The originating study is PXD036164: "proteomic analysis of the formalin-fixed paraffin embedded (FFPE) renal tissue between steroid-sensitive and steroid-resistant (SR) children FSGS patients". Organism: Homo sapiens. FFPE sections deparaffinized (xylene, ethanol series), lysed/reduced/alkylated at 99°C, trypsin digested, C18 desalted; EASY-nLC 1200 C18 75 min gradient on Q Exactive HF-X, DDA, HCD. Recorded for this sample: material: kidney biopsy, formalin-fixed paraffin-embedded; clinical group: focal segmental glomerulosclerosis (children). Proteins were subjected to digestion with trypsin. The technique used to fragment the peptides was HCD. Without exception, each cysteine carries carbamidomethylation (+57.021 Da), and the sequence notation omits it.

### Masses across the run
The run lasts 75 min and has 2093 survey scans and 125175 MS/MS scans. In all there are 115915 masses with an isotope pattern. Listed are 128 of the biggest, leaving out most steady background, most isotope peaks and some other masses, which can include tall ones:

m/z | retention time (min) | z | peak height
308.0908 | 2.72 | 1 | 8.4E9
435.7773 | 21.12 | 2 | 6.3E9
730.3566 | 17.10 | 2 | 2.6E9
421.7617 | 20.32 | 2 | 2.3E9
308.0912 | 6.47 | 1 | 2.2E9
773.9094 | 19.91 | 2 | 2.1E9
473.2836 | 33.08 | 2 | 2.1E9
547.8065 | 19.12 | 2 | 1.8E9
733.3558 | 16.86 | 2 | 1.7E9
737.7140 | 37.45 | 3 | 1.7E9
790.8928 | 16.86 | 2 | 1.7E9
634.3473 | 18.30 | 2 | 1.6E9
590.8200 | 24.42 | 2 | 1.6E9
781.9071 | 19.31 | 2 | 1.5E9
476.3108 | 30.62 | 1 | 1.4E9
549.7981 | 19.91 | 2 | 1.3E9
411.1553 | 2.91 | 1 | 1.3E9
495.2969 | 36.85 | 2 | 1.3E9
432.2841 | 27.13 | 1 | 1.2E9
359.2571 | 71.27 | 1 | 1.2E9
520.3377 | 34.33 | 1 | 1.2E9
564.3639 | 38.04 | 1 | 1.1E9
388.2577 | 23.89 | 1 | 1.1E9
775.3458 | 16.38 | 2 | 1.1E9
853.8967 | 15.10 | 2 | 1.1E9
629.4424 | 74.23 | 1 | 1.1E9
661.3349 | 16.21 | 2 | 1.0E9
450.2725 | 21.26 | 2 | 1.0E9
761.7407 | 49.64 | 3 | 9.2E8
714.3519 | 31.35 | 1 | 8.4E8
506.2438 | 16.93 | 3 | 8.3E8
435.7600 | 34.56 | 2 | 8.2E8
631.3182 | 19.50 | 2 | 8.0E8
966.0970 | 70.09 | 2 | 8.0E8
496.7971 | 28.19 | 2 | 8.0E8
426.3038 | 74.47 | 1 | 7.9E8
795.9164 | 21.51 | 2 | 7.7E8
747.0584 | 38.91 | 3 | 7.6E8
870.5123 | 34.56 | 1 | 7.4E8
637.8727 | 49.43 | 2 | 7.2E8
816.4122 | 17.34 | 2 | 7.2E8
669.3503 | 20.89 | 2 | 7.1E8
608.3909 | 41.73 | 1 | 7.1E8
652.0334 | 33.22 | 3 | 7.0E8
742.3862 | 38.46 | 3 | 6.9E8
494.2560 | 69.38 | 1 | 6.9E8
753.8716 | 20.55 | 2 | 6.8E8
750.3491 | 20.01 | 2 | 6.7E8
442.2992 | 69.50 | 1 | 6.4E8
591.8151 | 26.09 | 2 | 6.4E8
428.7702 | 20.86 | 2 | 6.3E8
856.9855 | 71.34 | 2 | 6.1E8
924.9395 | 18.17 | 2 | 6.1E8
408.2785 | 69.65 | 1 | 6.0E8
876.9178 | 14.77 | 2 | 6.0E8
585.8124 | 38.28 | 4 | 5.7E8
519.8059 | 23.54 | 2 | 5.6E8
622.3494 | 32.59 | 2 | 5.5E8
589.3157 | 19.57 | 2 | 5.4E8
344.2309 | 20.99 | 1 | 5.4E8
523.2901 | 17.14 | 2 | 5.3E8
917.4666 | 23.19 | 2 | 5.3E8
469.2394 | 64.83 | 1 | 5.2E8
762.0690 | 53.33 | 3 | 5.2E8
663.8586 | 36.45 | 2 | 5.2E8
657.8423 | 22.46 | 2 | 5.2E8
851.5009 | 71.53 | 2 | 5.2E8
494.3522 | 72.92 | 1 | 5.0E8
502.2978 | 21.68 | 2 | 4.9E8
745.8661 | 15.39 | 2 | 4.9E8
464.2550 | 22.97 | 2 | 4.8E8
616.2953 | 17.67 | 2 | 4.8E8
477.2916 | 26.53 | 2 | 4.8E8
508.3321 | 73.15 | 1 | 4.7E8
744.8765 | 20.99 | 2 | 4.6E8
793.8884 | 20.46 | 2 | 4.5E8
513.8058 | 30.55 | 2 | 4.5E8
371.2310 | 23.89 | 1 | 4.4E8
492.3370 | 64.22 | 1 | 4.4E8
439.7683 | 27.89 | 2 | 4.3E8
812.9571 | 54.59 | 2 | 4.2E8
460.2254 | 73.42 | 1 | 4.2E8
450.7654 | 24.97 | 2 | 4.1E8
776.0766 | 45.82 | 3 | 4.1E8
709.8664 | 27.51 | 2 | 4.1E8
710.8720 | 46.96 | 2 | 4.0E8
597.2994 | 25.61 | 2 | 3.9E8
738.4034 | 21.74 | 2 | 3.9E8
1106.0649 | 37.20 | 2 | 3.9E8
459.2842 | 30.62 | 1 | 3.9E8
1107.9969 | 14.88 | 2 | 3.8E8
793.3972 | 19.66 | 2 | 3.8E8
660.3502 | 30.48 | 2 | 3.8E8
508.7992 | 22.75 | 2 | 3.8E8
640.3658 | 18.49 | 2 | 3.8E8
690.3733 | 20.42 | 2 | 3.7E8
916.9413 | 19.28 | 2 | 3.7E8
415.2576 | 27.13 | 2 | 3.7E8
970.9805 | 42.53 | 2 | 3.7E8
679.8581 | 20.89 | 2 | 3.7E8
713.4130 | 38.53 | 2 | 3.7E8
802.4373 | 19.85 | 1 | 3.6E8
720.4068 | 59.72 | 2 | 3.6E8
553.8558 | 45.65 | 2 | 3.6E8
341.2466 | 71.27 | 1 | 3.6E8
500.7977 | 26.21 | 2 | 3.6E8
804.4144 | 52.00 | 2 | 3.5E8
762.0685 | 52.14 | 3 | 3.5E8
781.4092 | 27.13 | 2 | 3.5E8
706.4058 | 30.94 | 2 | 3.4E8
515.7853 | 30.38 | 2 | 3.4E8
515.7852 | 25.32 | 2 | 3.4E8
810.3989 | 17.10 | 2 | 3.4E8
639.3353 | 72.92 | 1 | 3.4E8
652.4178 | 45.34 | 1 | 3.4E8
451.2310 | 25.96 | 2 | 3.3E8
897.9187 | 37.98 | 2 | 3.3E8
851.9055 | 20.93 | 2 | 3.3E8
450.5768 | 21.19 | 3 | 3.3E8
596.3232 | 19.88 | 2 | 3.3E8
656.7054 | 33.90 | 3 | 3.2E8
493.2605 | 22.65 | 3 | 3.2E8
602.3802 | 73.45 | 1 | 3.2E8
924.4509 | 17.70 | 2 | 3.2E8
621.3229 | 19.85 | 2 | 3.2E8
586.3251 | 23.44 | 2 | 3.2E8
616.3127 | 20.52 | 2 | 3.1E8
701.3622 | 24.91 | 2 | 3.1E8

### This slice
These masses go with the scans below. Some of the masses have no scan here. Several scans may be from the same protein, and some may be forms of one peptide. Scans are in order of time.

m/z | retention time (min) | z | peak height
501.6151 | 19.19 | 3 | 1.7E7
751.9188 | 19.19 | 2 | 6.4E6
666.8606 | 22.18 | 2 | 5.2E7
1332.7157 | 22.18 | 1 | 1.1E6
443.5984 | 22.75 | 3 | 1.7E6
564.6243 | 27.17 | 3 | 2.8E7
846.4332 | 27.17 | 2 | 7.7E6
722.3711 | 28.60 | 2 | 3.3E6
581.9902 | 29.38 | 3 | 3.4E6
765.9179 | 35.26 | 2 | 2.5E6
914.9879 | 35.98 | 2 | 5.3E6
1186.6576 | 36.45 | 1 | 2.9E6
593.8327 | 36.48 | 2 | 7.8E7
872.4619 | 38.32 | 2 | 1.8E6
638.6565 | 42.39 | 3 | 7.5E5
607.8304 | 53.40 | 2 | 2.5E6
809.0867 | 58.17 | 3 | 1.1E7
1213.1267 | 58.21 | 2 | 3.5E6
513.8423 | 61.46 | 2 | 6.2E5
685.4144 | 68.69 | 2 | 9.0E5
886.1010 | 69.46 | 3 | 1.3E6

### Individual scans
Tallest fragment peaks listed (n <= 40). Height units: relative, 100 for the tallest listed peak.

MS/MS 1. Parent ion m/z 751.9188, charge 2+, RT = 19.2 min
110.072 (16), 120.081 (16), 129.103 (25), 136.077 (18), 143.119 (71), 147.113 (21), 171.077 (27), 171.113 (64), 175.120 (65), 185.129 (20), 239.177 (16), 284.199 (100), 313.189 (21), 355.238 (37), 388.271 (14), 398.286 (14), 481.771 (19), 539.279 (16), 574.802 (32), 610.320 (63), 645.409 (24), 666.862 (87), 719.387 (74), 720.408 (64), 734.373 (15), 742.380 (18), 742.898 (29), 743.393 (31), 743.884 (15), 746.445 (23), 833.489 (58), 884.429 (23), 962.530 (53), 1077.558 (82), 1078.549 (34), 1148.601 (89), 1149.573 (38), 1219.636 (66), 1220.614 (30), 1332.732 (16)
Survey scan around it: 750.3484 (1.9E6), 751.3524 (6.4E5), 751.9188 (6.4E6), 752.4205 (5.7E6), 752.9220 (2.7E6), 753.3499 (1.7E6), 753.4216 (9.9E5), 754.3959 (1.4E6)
Ion assignments:
ion	m/z
a2	143.119
b2	171.113
y1	175.120
int(LA)	185.129
b3	284.199
b4	355.238
y3	388.271
y9++	481.771
y10++	539.279
y11++	574.802
y12++	610.320
y6	645.409
y13++	666.862
precursor-NH3++	743.393
y8	833.489
y9	962.530
y10	1077.558
y11	1148.601
y12	1219.636
y13	1332.732
Candidate: GILAADESTGSIAK[Methyl]R (very likely)
Source protein: Fructose-bisphosphate aldolase A (ALDOA, P04075)

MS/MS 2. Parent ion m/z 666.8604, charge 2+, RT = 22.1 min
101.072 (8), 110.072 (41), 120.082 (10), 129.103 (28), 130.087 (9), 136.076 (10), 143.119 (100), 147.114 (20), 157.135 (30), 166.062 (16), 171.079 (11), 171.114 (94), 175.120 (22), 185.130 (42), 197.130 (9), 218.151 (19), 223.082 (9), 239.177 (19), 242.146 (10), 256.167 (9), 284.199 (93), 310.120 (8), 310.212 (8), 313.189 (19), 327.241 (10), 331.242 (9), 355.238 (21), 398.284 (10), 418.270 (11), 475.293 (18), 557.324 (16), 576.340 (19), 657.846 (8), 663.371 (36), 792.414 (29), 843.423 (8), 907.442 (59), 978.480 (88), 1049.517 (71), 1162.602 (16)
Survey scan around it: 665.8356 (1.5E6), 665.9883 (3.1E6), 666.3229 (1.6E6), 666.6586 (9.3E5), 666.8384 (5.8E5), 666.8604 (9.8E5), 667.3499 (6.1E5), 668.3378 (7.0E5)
Relative to scan 1, this peptide measures about 170.12 Da lighter. The peaks in common include that scan's b2, b3 and b4. Shifted by that mass: scan 1's y3 to 218.151 (y2 here), y6 to 475.293 (y5 here), y8 to 663.371 (y7 here), y9 to 792.414 (y8 here), y10 to 907.442 (y9 here).
Ion assignments:
ion	m/z
y1-H2O	129.103
y1-NH3	130.087
a2	143.119
y1	147.114
int(LA-CO)	157.135
b2	171.114
int(LA)	185.130
y2	218.151
int(LAA)	256.167
b3	284.199
a4	327.241
b4	355.238
y4	418.270
y5	475.293
y6	576.340
y7	663.371
y8	792.414
y9	907.442
y10	978.480
y11	1049.517
y12	1162.602
Candidate: GILAADESTGSIAK (near certain)
Source protein: Fructose-bisphosphate aldolase A (ALDOA, P04075)

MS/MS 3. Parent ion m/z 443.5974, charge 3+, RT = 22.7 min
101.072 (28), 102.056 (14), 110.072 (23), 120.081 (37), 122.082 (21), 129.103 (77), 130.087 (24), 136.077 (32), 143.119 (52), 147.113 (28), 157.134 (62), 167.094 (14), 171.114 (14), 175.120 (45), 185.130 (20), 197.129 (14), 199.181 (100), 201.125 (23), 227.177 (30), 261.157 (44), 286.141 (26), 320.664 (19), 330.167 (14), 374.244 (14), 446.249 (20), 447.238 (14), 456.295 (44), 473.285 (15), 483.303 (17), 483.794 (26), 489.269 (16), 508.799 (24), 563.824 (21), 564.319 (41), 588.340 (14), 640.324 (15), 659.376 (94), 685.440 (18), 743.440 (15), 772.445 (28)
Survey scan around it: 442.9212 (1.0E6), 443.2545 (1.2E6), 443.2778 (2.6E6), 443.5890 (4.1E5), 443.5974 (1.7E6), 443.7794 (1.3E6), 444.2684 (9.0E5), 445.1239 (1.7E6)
Ion assignments:
ion	m/z
imm Q	101.072
y1-H2O	129.103
y1-NH3	130.087
y1	147.113
a2	157.134
b2	185.130
y3	261.157
y4	447.238
y9++	473.285
y10++	508.799
y11-H2O++	563.824
y11-NH3++	564.319
Candidate: ALQASALK[Dimethyl]AWGGK (very likely)
Source protein: Fructose-bisphosphate aldolase A (ALDOA, P04075)

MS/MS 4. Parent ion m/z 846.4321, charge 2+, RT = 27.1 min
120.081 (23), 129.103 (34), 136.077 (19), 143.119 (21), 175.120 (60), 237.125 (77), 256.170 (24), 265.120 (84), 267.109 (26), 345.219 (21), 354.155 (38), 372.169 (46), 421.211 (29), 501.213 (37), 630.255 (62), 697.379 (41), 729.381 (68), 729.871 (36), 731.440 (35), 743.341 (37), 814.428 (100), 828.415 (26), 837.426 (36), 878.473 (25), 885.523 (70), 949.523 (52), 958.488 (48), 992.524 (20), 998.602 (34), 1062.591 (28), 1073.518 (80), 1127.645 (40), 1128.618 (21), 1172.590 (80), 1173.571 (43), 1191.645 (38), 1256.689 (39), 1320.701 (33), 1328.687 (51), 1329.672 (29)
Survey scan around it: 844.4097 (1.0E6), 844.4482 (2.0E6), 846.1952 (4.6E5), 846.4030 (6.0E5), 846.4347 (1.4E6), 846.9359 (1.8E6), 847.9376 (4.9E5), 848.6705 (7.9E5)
Ion assignments:
ion	m/z
imm F	120.081
y1	175.120
b3-H2O	354.155
b3	372.169
b4	501.213
b5	630.255
y13-CH4SO++	697.379
y13++	729.381
y7	731.440
b6	743.341
precursor-CH4SO++	814.428
precursor-H2O++	837.426
y8	878.473
y9-CH4SO	885.523
y9	949.523
y10-CH4SO	998.602
y10	1062.591
y11-CH4SO	1127.645
y11	1191.645
y12-CH4SO	1256.689
y12	1320.701
Candidate: FSHEEIAM[Oxidation]ATVTALR (near certain)
Source protein: Fructose-bisphosphate aldolase A (ALDOA, P04075)

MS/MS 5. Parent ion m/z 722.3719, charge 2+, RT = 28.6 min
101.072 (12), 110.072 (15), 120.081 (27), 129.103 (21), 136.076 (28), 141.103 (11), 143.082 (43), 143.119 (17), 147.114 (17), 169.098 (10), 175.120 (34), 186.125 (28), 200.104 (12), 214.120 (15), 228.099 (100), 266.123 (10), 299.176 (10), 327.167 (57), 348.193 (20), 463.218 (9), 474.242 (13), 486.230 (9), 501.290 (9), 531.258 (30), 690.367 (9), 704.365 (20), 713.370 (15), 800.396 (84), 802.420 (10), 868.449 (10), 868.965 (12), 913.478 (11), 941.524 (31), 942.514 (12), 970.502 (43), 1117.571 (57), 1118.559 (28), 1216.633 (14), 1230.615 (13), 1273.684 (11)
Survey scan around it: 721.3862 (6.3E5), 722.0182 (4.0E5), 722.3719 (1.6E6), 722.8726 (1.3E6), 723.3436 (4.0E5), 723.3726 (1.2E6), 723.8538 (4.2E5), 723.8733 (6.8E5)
Ion assignments:
ion	m/z
imm Q	101.072
imm F	120.081
y1	175.120
a2	186.125
b2	214.120
precursor-H2O++	713.370
y8	941.524
y11	1230.615
Candidate: NVDSSPSPFQPLR (very likely)
Source protein: Toll-like receptor 3 (TLR3, O15455)

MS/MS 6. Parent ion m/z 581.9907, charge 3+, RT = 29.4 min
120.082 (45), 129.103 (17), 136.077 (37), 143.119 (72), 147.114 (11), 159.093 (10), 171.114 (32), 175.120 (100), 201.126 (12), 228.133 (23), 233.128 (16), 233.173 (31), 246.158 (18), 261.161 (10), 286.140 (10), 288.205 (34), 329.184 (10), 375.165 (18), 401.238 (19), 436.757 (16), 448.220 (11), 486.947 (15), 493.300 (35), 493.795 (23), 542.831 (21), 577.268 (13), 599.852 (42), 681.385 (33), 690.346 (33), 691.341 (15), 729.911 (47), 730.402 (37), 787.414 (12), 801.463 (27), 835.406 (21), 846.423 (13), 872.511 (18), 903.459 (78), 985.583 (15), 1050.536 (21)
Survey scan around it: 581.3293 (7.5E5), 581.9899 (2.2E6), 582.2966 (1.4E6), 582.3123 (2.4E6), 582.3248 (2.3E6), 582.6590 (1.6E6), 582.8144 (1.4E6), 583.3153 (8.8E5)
Ion assignments:
ion	m/z
imm Y	136.077
a2	143.119
b2	171.114
y1	175.120
b3	286.140
y8++	401.238
y9++	436.757
y14+++	486.947
y10++	493.300
y11++	542.831
y12++	599.852
y13++	681.385
y14++	729.911
y8	801.463
y10	985.583
Candidate: GLDPYNVLAPK[Dimethyl]GASGTR (likely)
Source protein: Cytochrome c oxidase subunit 5B, mitochondrial (COX5B, P10606), if the peptide is right

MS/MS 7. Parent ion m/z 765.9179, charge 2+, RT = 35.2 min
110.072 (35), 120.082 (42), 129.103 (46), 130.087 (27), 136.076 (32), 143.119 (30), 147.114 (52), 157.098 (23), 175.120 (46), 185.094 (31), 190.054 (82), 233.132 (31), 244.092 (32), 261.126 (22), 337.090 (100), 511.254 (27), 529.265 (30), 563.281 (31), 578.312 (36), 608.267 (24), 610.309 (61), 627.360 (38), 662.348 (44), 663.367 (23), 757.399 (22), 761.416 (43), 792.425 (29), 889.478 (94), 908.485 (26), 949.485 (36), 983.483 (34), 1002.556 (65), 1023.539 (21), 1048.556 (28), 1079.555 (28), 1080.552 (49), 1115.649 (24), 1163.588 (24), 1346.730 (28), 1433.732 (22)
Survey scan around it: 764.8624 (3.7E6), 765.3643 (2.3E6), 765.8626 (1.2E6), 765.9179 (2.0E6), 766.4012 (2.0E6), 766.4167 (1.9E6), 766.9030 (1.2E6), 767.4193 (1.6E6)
Ion assignments:
ion	m/z
a2	157.098
y1	175.120
b2	185.094
b6-H2O	511.254
b6	529.265
y5	563.281
y6	662.348
precursor-NH3++	757.399
y7	761.416
y8	889.478
y9	1002.556
y10	1115.649
y13	1346.730
Candidate: PSSGSLIQVVTTEGR (near certain)
Source protein: Dihydropteridine reductase (QDPR, P09417)

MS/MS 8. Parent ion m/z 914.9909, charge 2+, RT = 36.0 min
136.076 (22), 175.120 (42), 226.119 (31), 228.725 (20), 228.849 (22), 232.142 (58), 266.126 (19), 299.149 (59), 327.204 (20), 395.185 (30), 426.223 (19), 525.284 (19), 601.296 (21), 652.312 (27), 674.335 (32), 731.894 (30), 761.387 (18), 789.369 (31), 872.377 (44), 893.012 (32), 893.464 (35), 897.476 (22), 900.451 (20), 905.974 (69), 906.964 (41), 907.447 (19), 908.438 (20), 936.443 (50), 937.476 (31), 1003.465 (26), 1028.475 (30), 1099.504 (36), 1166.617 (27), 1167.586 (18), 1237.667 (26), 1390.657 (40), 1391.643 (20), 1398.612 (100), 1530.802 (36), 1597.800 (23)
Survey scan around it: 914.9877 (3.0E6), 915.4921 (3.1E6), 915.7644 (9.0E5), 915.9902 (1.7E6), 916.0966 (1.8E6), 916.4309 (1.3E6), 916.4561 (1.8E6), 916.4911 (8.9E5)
Ion assignments: -
Candidate: not identified

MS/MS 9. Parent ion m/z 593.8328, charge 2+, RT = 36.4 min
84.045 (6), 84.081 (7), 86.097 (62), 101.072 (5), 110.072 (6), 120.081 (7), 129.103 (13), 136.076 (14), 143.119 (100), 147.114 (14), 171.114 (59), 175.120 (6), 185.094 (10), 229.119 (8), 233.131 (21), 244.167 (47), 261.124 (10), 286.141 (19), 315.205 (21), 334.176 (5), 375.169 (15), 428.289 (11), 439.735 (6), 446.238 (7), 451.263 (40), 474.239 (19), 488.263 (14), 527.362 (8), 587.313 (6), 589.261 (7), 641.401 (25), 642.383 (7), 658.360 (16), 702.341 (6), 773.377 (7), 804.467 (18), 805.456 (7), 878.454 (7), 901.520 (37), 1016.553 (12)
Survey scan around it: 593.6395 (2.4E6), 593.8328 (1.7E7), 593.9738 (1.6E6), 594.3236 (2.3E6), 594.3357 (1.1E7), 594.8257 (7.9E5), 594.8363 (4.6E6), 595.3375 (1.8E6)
Ion assignments:
ion	m/z
imm K-NH3	84.081
imm L/I	86.097
y1-H2O	129.103
imm Y	136.076
a2	143.119
y1	147.114
b2	171.114
int(LD)	229.119
int(PY-CO)	233.131
y2	244.167
int(PY)	261.124
b3	286.141
y3	315.205
int(PYN)	375.169
y4	428.289
y8++	451.263
int(PYNV)	474.239
y5	527.362
y6	641.401
int(PYNVLA)	658.360
y7	804.467
y8	901.520
y9	1016.553
Candidate: GLDPYNVLAPK (near certain)
Source protein: Cytochrome c oxidase subunit 5B, mitochondrial (COX5B, P10606)

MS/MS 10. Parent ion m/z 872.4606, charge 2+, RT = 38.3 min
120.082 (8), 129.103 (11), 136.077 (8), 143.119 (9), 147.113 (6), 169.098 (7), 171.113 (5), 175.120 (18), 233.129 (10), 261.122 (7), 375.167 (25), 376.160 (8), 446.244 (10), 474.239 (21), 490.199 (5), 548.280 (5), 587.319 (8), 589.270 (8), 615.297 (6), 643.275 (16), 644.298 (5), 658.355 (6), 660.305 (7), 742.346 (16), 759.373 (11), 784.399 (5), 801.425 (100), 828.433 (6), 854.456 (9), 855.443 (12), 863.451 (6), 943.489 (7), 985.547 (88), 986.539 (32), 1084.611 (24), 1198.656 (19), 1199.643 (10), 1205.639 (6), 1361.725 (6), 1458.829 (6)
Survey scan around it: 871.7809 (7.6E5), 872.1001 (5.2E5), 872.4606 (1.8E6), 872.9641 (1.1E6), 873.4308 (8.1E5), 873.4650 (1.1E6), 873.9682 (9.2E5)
Compared with scan 9, this peptide measures about 557.26 Da heavier. Shared peaks include that scan's b2. Moved by the same mass: scan 9's y2 to 801.425 (y8 here), y4 to 985.547 (y10 here), y5 to 1084.611 (y11 here), y6 to 1198.656 (y12 here), y7 to 1361.725 (y13 here).
Ion assignments:
ion	m/z
imm Y	136.077
a2	143.119
int(AP)	169.098
b2	171.113
y1	175.120
int(PY-CO)	233.129
int(PY)	261.122
int(PYN)	375.167
y5-NH3	474.239
int(DPYN)	490.199
y6	548.280
int(PYNVL)	587.319
b6-NH3	643.275
int(PYNVLA)	658.355
b6	660.305
b7-NH3	742.346
b7	759.373
y8-NH3	784.399
y8	801.425
b8-H2O	854.456
y9-NH3	855.443
precursor-H2O++	863.451
b9	943.489
y10	985.547
y11	1084.611
y12	1198.656
y13	1361.725
Candidate: GLDPYNVLAPK[Formyl]GASGTR (very likely)
Source protein: Cytochrome c oxidase subunit 5B, mitochondrial (COX5B, P10606)

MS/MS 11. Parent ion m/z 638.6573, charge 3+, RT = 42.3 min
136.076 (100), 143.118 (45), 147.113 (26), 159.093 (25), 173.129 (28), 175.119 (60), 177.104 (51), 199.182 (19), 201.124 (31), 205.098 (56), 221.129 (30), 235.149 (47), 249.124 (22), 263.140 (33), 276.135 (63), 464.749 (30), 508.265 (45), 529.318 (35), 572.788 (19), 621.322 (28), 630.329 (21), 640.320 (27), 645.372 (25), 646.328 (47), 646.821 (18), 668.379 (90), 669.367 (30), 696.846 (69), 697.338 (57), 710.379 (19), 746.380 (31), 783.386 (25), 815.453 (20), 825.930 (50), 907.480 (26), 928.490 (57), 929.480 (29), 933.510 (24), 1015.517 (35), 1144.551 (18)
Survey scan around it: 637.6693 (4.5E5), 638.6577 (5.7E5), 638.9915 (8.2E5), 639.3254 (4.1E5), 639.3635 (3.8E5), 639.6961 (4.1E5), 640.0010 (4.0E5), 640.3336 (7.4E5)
Ion assignments:
ion	m/z
int(VT-CO)	173.129
y1	175.119
a2	177.104
int(VT)	201.124
b2	205.098
int(TF-CO)	221.129
int(TF)	249.124
b3	276.135
y9++	464.749
y10++	508.265
y11++	572.788
y6	645.372
y13++	696.846
y14++	746.380
y9	928.490
y10	1015.517
Candidate: GFAFVTFESPADAK[Methyl]DAAR (likely); else GFAFVTFESPADAKD[Methyl]AAR (long shot)
Same sequence; the site is what is uncertain.
Source protein: RNA-binding motif protein, X chromosome (RBMX, P38159) (or a close relative)

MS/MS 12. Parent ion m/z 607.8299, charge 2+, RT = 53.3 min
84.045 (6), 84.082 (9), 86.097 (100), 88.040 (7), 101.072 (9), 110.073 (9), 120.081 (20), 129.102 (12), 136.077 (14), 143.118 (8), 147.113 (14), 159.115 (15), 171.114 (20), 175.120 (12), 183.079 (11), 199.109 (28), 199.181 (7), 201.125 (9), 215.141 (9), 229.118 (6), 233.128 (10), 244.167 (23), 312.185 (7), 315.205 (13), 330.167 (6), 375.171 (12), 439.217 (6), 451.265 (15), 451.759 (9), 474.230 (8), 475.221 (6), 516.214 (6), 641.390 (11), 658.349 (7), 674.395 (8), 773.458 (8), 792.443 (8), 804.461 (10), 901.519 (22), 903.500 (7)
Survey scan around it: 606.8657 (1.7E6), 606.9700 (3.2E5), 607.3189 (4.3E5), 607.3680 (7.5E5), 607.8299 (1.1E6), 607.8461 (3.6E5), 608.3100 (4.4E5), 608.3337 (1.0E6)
Against scan 9, this peptide measures about 27.99 Da heavier. Recurring here: that scan's y1, y2, y3, y7, y8 and y8++. Shifted by that mass: that scan's b2 to 199.109.
Ion assignments:
ion	m/z
imm K-NH3	84.082
imm L/I	86.097
imm D	88.040
y1-H2O	129.102
imm Y	136.077
y1	147.113
a2	171.114
b2	199.109
int(LD-CO)	201.125
int(LD)	229.118
y2	244.167
y3	315.205
int(PYN)	375.171
y8++	451.265
y7	804.461
y8	901.519
Candidate: [Formyl]-GLDPYNVLAPK (likely)
Source protein: Cytochrome c oxidase subunit 5B, mitochondrial (COX5B, P10606), if the peptide is right

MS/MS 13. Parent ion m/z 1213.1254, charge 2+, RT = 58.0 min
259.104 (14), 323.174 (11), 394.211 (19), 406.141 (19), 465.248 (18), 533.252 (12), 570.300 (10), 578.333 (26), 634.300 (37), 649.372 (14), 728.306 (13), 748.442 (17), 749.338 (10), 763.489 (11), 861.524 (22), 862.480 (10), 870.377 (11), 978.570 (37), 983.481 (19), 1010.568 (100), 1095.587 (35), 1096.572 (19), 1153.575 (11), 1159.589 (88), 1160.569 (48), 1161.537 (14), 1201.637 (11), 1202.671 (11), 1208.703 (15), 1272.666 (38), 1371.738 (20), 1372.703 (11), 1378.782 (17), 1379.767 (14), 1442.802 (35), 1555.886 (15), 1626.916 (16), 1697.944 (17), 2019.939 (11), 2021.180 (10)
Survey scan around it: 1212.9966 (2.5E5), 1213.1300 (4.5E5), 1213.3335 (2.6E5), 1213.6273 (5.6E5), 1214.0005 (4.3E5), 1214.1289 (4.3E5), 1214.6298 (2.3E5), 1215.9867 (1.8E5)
Ion assignments:
ion	m/z
b3	259.104
int(PPGA)	323.174
int(PPGAA)	394.211
b4	406.141
int(PPGAAA)	465.248
y4	533.252
y5-CH4SO	570.300
y5	634.300
b8	728.306
y6	749.338
b10	870.377
b11	983.481
y20++	1010.568
y10-CH4SO	1095.587
b13	1153.575
y10	1159.589
y11	1272.666
y12	1371.738
y13-CH4SO	1378.782
y13	1442.802
y14	1555.886
y15	1626.916
y16	1697.944
Candidate: NSGM[Oxidation]PPGAAAIAVLPVTLDTPM[Oxidation]NR (very likely)
Source protein: Dihydropteridine reductase (QDPR, P09417)

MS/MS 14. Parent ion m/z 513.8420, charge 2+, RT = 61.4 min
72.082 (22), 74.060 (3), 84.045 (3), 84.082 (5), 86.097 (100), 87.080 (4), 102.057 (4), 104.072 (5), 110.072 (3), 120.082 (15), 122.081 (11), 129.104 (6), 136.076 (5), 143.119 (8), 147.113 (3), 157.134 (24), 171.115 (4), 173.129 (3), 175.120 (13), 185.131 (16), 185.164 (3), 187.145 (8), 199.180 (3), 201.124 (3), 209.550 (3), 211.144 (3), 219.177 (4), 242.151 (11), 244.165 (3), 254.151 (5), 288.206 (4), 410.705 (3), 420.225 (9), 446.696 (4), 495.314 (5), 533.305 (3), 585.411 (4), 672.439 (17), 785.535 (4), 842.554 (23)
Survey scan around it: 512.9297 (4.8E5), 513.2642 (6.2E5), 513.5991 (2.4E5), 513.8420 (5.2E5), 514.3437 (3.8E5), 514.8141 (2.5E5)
Ion assignments:
ion	m/z
imm L/I	86.097
int(LG-CO)	143.119
a2	157.134
int(LG)	171.115
int(LS-CO)	173.129
y1	175.120
b2	185.131
int(LS)	201.124
b3	242.151
y2	288.206
y5	585.411
y6	672.439
y7	785.535
y8	842.554
Candidate: ALGLSALLLR (near certain)
Source protein: Maestro heat-like repeat-containing protein family member 1 (MROH1, Q8NDA8)

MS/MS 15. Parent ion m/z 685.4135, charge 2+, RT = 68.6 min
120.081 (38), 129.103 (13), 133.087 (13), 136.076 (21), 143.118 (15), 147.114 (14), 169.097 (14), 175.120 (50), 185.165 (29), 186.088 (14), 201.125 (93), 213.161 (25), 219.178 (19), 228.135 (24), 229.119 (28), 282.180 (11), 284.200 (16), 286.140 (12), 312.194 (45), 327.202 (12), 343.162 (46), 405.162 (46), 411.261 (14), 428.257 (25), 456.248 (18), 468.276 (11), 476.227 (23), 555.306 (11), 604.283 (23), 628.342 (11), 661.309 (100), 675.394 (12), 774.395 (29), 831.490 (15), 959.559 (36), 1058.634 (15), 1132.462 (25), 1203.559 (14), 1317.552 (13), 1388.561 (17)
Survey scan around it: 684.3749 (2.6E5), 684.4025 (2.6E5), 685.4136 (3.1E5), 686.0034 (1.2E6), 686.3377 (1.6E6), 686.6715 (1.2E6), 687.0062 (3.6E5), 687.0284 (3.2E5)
Ion assignments:
ion	m/z
y1-H2O	129.103
y1	147.114
a3	284.200
b3	312.194
b4	411.261
b5	468.276
y7	675.394
y9	831.490
y11	959.559
y12	1058.634
Candidate: [Formyl]-VAIVGAGVSGLASIK (toss-up)
Source protein: Flavin-containing monooxygenase 1 (FMO1, Q01740), if the peptide is right

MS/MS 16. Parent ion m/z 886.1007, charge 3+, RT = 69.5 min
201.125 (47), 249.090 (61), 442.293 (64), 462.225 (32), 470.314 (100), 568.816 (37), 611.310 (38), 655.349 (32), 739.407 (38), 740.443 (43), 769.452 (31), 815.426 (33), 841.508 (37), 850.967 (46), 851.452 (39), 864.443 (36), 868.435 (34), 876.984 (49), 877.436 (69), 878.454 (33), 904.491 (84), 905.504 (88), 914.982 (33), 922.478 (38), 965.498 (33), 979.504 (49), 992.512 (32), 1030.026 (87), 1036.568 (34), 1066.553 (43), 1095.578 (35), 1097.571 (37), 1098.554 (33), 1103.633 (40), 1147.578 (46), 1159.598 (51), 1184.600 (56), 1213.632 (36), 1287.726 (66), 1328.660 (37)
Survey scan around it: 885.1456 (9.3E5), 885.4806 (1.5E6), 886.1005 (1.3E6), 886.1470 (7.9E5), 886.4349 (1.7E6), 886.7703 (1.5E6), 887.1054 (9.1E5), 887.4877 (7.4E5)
Ion assignments:
ion	m/z
b2	249.090
y4	462.225
y15++	815.426
y16++	850.967
y17++	914.982
y18++	979.504
y19++	1030.026
y12	1287.726
Candidate: M[Oxidation]TDSFTEQADQVTAEVGK[Methyl]LLGEEK (long shot); else M[Oxidation]TDSFTEQADQVTAE[Methyl]VGKLLGEEK (long shot)
Same sequence; the site is what is uncertain.
Source protein: Dihydropteridine reductase (QDPR, P09417), if the peptide is right

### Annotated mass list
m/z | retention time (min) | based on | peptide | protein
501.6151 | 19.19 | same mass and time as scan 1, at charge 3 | GILAADESTGSIAK[Methyl]R | ALDOA
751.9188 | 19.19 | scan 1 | GILAADESTGSIAK[Methyl]R | ALDOA
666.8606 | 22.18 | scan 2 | GILAADESTGSIAK | ALDOA
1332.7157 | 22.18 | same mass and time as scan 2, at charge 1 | GILAADESTGSIAK | ALDOA
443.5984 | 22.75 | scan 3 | ALQASALK[Dimethyl]AWGGK | ALDOA
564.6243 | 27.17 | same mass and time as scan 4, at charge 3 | FSHEEIAM[Oxidation]ATVTALR | ALDOA
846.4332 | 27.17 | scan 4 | FSHEEIAM[Oxidation]ATVTALR | ALDOA
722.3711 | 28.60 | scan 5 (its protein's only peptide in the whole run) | NVDSSPSPFQPLR | TLR3 (rests on one peptide)
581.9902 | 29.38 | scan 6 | GLDPYNVLAPK[Dimethyl]GASGTR (uncertain) | COX5B, if the peptide is right
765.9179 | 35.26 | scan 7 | PSSGSLIQVVTTEGR | QDPR
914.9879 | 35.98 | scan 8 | unknown | -
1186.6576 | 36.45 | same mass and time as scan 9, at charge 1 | GLDPYNVLAPK | COX5B
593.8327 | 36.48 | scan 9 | GLDPYNVLAPK | COX5B
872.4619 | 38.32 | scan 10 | GLDPYNVLAPK[Formyl]GASGTR | COX5B
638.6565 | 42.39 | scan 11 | GFAFVTFESPADAK[Methyl]DAAR (site uncertain) | RBMX (or a close relative)
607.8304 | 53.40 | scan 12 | [Formyl]-GLDPYNVLAPK (uncertain) | COX5B, if the peptide is right
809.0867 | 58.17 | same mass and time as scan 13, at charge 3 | NSGM[Oxidation]PPGAAAIAVLPVTLDTPM[Oxidation]NR | QDPR
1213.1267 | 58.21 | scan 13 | NSGM[Oxidation]PPGAAAIAVLPVTLDTPM[Oxidation]NR | QDPR
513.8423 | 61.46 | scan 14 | ALGLSALLLR | MROH1
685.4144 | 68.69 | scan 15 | [Formyl]-VAIVGAGVSGLASIK (only a guess) | FMO1, if the peptide is right
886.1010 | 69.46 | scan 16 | M[Oxidation]TDSFTEQADQVTAEVGK[Methyl]LLGEEK (only a guess) | QDPR, if the peptide is right

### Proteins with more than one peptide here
- Scans 1, 2, 3 and 4: 4 peptides of Fructose-bisphosphate aldolase A (ALDOA, P04075). These scans cover residues 29-43, 244-258 and 305-317 of its 364 residues.
- Scans 7 and 13: 2 peptides of Dihydropteridine reductase (QDPR, P09417). These scans cover residues 168-191 and 222-236 of its 244 residues. Scan 16 may belong here too.
- Scans 9 and 10: 2 peptides of Cytochrome c oxidase subunit 5B, mitochondrial (COX5B, P10606). These scans cover residues 58-74 of its 129 residues. Scans 6 and 12 may belong here too.